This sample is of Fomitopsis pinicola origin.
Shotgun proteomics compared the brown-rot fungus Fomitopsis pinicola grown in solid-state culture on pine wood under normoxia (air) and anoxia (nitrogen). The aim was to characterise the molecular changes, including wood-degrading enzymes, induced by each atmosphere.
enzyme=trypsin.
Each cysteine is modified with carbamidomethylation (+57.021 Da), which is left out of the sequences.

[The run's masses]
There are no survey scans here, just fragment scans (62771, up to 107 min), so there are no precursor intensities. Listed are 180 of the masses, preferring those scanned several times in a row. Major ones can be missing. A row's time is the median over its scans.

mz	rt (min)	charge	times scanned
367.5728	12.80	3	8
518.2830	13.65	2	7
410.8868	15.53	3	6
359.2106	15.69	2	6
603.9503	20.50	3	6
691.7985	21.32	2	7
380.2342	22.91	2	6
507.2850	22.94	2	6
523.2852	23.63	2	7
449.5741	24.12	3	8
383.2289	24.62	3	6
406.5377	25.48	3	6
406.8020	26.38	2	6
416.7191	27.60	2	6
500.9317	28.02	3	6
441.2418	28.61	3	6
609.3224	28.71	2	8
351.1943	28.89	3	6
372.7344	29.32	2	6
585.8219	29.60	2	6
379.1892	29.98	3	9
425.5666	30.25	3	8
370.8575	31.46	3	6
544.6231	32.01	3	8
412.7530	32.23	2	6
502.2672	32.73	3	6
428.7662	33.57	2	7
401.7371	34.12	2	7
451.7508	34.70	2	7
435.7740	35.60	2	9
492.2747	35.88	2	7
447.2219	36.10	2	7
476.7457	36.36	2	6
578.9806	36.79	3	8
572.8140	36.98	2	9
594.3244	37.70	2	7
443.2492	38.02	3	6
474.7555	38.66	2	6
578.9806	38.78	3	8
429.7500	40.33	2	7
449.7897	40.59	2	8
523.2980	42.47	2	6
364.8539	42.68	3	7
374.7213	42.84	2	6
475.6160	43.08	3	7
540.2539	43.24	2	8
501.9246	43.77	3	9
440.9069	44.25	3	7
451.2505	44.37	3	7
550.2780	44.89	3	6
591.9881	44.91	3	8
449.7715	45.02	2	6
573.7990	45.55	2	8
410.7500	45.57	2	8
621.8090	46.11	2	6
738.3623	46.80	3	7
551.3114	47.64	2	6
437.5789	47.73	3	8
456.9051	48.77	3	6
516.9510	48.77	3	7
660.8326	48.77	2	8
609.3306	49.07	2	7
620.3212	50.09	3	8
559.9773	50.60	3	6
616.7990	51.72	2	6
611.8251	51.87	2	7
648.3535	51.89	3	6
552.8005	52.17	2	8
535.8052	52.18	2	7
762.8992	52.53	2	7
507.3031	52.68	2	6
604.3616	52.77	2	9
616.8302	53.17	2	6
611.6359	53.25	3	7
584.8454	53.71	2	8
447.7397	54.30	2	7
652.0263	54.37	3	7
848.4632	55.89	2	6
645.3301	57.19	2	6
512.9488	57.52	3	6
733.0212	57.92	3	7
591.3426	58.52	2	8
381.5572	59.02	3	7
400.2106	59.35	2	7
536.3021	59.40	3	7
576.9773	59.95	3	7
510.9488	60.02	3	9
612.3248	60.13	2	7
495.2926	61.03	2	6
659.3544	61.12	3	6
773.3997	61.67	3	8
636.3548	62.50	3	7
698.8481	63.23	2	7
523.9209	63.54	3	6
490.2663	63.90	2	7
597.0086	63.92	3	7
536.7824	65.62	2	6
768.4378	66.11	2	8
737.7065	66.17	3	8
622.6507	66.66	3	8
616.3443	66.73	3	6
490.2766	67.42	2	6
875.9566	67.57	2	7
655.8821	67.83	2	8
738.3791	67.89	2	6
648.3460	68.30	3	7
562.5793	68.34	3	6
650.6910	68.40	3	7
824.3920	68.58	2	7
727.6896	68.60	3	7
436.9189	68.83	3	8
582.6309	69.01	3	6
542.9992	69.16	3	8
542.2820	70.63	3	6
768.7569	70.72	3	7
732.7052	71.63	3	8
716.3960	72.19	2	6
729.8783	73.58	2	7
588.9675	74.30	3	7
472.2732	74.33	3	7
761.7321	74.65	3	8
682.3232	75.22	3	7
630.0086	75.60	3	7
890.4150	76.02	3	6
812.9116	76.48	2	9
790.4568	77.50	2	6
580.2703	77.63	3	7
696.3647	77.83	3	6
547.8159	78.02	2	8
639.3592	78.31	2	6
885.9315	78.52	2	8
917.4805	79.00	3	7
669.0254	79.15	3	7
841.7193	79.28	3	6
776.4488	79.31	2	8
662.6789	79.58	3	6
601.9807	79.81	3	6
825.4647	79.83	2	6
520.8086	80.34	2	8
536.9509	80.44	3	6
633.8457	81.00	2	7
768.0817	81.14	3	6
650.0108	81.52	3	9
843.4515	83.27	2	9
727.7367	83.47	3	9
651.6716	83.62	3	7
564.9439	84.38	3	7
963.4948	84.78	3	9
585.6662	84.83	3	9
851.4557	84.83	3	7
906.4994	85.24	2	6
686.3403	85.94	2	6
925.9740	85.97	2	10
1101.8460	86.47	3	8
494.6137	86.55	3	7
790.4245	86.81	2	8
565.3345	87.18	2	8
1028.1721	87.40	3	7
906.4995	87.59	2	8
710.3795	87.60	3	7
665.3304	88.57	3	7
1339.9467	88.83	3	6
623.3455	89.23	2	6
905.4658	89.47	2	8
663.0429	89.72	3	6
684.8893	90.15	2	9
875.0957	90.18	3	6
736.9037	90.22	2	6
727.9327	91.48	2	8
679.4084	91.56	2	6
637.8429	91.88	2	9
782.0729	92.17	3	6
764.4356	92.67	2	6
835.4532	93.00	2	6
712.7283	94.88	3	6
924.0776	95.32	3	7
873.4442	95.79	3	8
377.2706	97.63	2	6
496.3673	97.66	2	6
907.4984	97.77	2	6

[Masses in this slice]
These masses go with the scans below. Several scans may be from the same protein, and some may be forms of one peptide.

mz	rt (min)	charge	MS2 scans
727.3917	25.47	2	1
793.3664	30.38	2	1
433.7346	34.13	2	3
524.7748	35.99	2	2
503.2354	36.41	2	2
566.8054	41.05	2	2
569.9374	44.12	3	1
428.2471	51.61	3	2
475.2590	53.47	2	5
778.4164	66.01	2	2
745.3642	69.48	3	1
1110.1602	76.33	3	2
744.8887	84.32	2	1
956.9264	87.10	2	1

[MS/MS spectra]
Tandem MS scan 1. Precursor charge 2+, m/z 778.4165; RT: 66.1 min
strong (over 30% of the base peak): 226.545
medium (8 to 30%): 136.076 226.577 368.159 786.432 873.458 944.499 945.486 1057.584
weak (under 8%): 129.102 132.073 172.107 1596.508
Suggested sequence: QAADILASPAAMQIR [90%]
From: Band 7 domain-containing protein (FOMPIDRAFT_1049291, S8E828, Fomitopsis schrenkii)
Fragment annotation: 1057.584 [y10]; 944.499 [y9]; 873.458 [y8]; 786.432 [y7]; 368.159 [b4-H2O]; 172.107 [a2]

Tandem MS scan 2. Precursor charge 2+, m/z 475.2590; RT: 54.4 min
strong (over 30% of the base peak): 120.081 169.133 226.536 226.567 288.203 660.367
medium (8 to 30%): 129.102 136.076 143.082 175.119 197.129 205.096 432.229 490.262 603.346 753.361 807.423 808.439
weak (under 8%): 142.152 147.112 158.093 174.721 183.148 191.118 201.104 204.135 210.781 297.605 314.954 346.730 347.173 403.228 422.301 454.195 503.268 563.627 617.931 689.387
Suggested sequence: AAFGISDLR [99%]
From: Band 7 domain-containing protein (FOMPIDRAFT_1049291, S8E828, Fomitopsis schrenkii)
Fragment annotation: 120.081 [immonium F]; 660.367 [y6]; 288.203 [y2]; 490.262 [y4]; 143.082 [b2]; 175.119 [y1]; 603.346 [y5]; 205.096 [internal FG]; 403.228 [y3]; 347.173 [b4]; 158.093 [y1-NH3]

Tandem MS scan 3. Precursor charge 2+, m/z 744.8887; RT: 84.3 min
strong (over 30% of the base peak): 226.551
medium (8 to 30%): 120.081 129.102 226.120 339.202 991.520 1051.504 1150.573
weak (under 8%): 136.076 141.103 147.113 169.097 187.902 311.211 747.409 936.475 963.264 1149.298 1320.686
Suggested sequence: PAGLVDTAFEELAR [90%]
From: Xylose isomerase-like TIM barrel domain-containing protein (FOMPIDRAFT_1039998, S8EI03, Fomitopsis schrenkii)
Fragment annotation: 1051.504 [y9]; 226.120 [b3]; 1150.573 [y10]; 339.202 [b4]; 120.081 [immonium F]; 169.097 [b2]; 936.475 [y8]; 1320.686 [y12]; 141.103 [a2]

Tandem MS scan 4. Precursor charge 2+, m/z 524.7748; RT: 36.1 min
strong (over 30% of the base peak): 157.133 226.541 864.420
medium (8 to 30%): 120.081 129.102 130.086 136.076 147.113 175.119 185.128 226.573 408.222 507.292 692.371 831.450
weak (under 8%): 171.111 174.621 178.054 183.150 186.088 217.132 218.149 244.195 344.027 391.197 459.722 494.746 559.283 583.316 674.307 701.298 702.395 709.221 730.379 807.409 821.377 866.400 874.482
Suggested sequence: ALGDGQVNFK [99%]
From: Xylose isomerase-like TIM barrel domain-containing protein (FOMPIDRAFT_1039998, S8EI03, Fomitopsis schrenkii)
Fragment annotation: 157.133 [a2]; 864.420 [y8]; 185.128 [b2]; 129.102 [y1-H2O]; 147.113 [y1]; 408.222 [y3]; 130.086 [y1-NH3]; 120.081 [immonium F]; 692.371 [y6]; 507.292 [y4]; 391.197 [y3-NH3]; 171.111 [internal LG]; 186.088 [internal GQ]

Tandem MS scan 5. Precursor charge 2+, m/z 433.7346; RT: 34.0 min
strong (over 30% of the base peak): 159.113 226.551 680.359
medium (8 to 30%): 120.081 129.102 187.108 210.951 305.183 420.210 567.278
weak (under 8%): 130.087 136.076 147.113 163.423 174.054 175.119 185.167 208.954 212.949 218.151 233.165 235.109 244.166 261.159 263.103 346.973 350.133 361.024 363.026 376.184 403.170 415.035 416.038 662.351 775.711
Suggested sequence: SVLFDSAK [99%]
From: Xylose isomerase-like TIM barrel domain-containing protein (FOMPIDRAFT_1039998, S8EI03, Fomitopsis schrenkii)
Fragment annotation: 159.113 [a2]; 680.359 [y6]; 187.108 [b2]; 567.278 [y5]; 129.102 [y1-H2O]; 305.183 [y3]; 420.210 [y4]; 120.081 [immonium F]; 218.151 [y2]; 147.113 [y1]; 233.165 [internal LF-CO]; 130.087 [y1-NH3]; 350.133 [internal FDS]; 261.159 [internal LF]; 376.184 [internal LFD]; 263.103 [internal FD]; 662.351 [y6-H2O]; 235.109 [internal FD-CO]

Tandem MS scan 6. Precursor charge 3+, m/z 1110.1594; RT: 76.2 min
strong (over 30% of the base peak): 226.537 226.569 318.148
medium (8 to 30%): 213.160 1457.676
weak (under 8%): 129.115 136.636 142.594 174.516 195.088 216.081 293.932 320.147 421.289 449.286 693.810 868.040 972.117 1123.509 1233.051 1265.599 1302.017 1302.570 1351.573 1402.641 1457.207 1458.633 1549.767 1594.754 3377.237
Suggested sequence: unidentified

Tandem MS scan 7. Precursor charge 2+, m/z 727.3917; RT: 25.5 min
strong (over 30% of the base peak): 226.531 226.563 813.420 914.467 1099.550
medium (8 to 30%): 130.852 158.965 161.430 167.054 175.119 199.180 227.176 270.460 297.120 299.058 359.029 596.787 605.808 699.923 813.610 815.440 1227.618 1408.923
Suggested sequence: LLQGQTPEAQAAAR [90%]
From: Glutathione S-transferase C-terminal-like protein (FOMPIDRAFT_1122776, S8EAN0, Fomitopsis schrenkii)
Fragment annotation: 813.420 [y8]; 1099.550 [y11]; 914.467 [y9]; 199.180 [a2]; 227.176 [b2]; 175.119 [y1]; 1227.618 [y12]

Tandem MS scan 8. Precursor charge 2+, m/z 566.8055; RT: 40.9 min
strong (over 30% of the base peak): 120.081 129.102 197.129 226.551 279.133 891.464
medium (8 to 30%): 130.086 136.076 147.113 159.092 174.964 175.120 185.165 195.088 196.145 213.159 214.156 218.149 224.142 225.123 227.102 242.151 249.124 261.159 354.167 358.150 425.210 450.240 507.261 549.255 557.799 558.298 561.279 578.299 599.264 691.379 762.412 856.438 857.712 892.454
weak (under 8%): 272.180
Suggested sequence: QLEALQTMAK [99%]
From: Band 7 domain-containing protein (FOMPIDRAFT_1049291, S8E828, Fomitopsis schrenkii)
Fragment annotation: 129.102 [y1-H2O]; 891.464 [y8]; 558.298 [precursor-NH3²⁺]; 354.167 [b3-NH3]; 762.412 [y7]; 557.799 [precursor-H2O²⁺]; 147.113 [y1]; 225.123 [b2-NH3]; 214.156 [a2]; 130.086 [y1-NH3]; 218.149 [y2]; 691.379 [y6]; 450.240 [y4]; 224.142 [b2-H2O]; 242.151 [b2]; 578.299 [y5]

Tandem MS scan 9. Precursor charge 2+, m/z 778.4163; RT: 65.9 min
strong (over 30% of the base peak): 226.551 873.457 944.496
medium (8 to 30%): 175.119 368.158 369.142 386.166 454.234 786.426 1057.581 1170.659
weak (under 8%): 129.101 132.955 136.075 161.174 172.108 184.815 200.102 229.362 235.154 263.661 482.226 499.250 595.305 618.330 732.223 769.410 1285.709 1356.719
The same precursor as scan 1 and at about the same time. Recurring here: scan 1's y7, y8, y9 and y10.
Suggested sequence: QAADILASPAAMQIR [99%]
From: Band 7 domain-containing protein (FOMPIDRAFT_1049291, S8E828, Fomitopsis schrenkii)
Fragment annotation: 944.496 [y9]; 873.457 [y8]; 1057.581 [y10]; 786.426 [y7]; 369.142 [b4-NH3]; 368.158 [b4-H2O]; 386.166 [b4]; 175.119 [y1]; 1170.659 [y11]; 1356.719 [y13]; 482.226 [b5-NH3]; 499.250 [b5]; 172.108 [a2]; 618.330 [y5]; 200.102 [b2]; 769.410 [precursor-H2O²⁺]; 595.305 [b6-NH3]

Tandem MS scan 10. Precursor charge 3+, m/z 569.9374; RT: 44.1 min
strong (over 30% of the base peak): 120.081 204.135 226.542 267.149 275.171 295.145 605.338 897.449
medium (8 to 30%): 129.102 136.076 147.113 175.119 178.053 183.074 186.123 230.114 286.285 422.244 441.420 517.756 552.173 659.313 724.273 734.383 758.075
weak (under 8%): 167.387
Suggested sequence: TQSDLEHYEPIYGR [90%]
From: Glutathione S-transferase C-terminal-like protein (FOMPIDRAFT_1122776, S8EAN0, Fomitopsis schrenkii)
Fragment annotation: 605.338 [y5]; 897.449 [y7]; 230.114 [b2]; 517.756 [y8²⁺]; 136.076 [immonium Y]; 734.383 [y6]; 175.119 [y1]

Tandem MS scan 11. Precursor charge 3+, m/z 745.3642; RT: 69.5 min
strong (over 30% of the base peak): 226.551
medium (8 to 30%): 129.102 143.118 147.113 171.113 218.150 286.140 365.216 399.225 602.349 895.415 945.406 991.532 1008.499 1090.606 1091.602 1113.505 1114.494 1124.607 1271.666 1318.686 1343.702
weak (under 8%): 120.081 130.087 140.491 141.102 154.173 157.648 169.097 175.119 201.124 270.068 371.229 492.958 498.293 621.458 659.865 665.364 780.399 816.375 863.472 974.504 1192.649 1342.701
Suggested sequence: LRDCDVGEPAIIDDEFITR [90%]
From: Zn(2)-C6 fungal-type domain-containing protein (FOMPIDRAFT_132509, S8F8P0, Fomitopsis schrenkii)
Fragment annotation: 945.406 [b8]; 895.415 [y7]; 1008.499 [y8]; 1113.505 [b10]; 1271.666 [y11-H2O]; 120.081 [immonium F]; 665.364 [y5]; 175.119 [y1]; 780.399 [y6]; 816.375 [b7]

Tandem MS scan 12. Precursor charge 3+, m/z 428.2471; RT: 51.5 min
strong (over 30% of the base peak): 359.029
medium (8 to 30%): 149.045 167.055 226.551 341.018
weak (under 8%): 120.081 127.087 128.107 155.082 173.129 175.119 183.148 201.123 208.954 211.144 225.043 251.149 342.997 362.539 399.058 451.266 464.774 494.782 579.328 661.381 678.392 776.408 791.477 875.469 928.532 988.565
Suggested sequence: GPSIHLVQYLR [90%]
From: Xylose isomerase-like TIM barrel domain-containing protein (FOMPIDRAFT_1039998, S8EI03, Fomitopsis schrenkii)
Fragment annotation: 127.087 [a2]; 791.477 [y6]; 678.392 [y5]; 175.119 [y1]; 579.328 [y4]; 464.774 [y7²⁺]; 155.082 [b2]; 928.532 [y7]; 451.266 [y3]

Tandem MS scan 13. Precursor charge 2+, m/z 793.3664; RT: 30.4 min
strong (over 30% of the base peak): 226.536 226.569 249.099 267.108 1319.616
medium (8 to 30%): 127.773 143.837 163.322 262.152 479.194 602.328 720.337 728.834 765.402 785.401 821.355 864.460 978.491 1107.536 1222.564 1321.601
Suggested sequence: (+42.01)-SHPDENVYPTATGR [99%]
From: Glutathione S-transferase C-terminal-like protein (FOMPIDRAFT_1122776, S8EAN0, Fomitopsis schrenkii)
Fragment annotation: 1319.616 [y12]; 267.108 [b2]; 249.099 [b2-H2O]; 602.328 [y6]; 1107.536 [y10]; 765.402 [y7]; 1222.564 [y11]; 978.491 [y9]; 864.460 [y8]; 720.337 [y13-NH3²⁺]; 821.355 [b7]; 479.194 [b4]; 728.834 [y13²⁺]

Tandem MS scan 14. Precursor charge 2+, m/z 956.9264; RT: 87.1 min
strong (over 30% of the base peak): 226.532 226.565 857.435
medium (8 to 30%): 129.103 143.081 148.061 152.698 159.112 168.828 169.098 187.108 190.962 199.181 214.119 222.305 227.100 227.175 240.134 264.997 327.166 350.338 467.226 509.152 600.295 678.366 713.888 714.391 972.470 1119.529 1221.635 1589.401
Suggested sequence: SVDDYDVFDPIEDEVR [90%]
From: Zn(2)-C6 fungal-type domain-containing protein (FOMPIDRAFT_132509, S8F8P0, Fomitopsis schrenkii)
Fragment annotation: 857.435 [y7]; 169.098 [b2-H2O]; 972.470 [y8]; 187.108 [b2]; 1119.529 [y9]; 509.152 [internal DDYD]; 159.112 [a2]

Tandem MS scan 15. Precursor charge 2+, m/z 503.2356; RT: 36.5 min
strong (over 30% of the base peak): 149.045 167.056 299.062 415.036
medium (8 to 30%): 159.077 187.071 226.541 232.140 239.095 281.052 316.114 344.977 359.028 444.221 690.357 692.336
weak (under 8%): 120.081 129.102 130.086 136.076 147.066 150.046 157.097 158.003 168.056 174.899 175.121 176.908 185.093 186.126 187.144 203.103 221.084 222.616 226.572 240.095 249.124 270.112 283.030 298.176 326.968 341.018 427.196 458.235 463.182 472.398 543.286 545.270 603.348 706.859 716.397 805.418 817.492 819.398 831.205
Suggested sequence: DAEFVPDGR [99%]
From: Xylose isomerase-like TIM barrel domain-containing protein (FOMPIDRAFT_1039998, S8EI03, Fomitopsis schrenkii)
Fragment annotation: 232.140 [y2]; 444.221 [y4]; 159.077 [a2]; 187.071 [b2]; 316.114 [b3]; 690.357 [y6]; 543.286 [y5]; 120.081 [immonium F]; 819.398 [y7]; 427.196 [y4-NH3]; 175.121 [y1]; 463.182 [b4]; 222.616 [y4²⁺]

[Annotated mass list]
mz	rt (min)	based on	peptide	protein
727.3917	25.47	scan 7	LLQGQTPEAQAAAR	Glutathione S-transferase C-terminal-like protein (S8EAN0)
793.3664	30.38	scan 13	(+42.01)-SHPDENVYPTATGR	Glutathione S-transferase C-terminal-like protein (S8EAN0)
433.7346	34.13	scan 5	SVLFDSAK	Xylose isomerase-like TIM barrel domain-containing protein (S8EI03)
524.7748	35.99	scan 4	ALGDGQVNFK	Xylose isomerase-like TIM barrel domain-containing protein (S8EI03)
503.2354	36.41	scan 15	DAEFVPDGR	Xylose isomerase-like TIM barrel domain-containing protein (S8EI03)
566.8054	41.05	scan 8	QLEALQTMAK	Band 7 domain-containing protein (S8E828)
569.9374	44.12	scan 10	TQSDLEHYEPIYGR	Glutathione S-transferase C-terminal-like protein (S8EAN0)
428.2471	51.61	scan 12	GPSIHLVQYLR	Xylose isomerase-like TIM barrel domain-containing protein (S8EI03)
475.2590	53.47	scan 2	AAFGISDLR	Band 7 domain-containing protein (S8E828)
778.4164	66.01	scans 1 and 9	QAADILASPAAMQIR	Band 7 domain-containing protein (S8E828)
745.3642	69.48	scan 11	LRDCDVGEPAIIDDEFITR	Zn(2)-C6 fungal-type domain-containing protein (S8F8P0)
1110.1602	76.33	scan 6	not assigned	-
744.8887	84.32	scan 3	PAGLVDTAFEELAR	Xylose isomerase-like TIM barrel domain-containing protein (S8EI03)
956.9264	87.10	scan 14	SVDDYDVFDPIEDEVR	Zn(2)-C6 fungal-type domain-containing protein (S8F8P0)

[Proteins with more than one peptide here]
- Scans 1, 2, 8 and 9: 3 peptides of Band 7 domain-containing protein (FOMPIDRAFT_1049291, S8E828, Fomitopsis schrenkii). These scans cover residues 173-181 and 277-301 of its 358 residues.
- Scans 3, 4, 5, 12 and 15: 5 peptides of Xylose isomerase-like TIM barrel domain-containing protein (FOMPIDRAFT_1039998, S8EI03, Fomitopsis schrenkii). These scans cover residues 9-19, 120-127, 156-169, 248-256 and 275-284 of its 354 residues.
- Scans 7, 10 and 13: 3 peptides of Glutathione S-transferase C-terminal-like protein (FOMPIDRAFT_1122776, S8EAN0, Fomitopsis schrenkii). These scans cover residues 2-15, 137-150 and 222-235 of its 256 residues.
- Scans 11 and 14: 2 peptides of Zn(2)-C6 fungal-type domain-containing protein (FOMPIDRAFT_132509, S8F8P0, Fomitopsis schrenkii). These scans cover residues 429-444 and 470-488 of its 891 residues.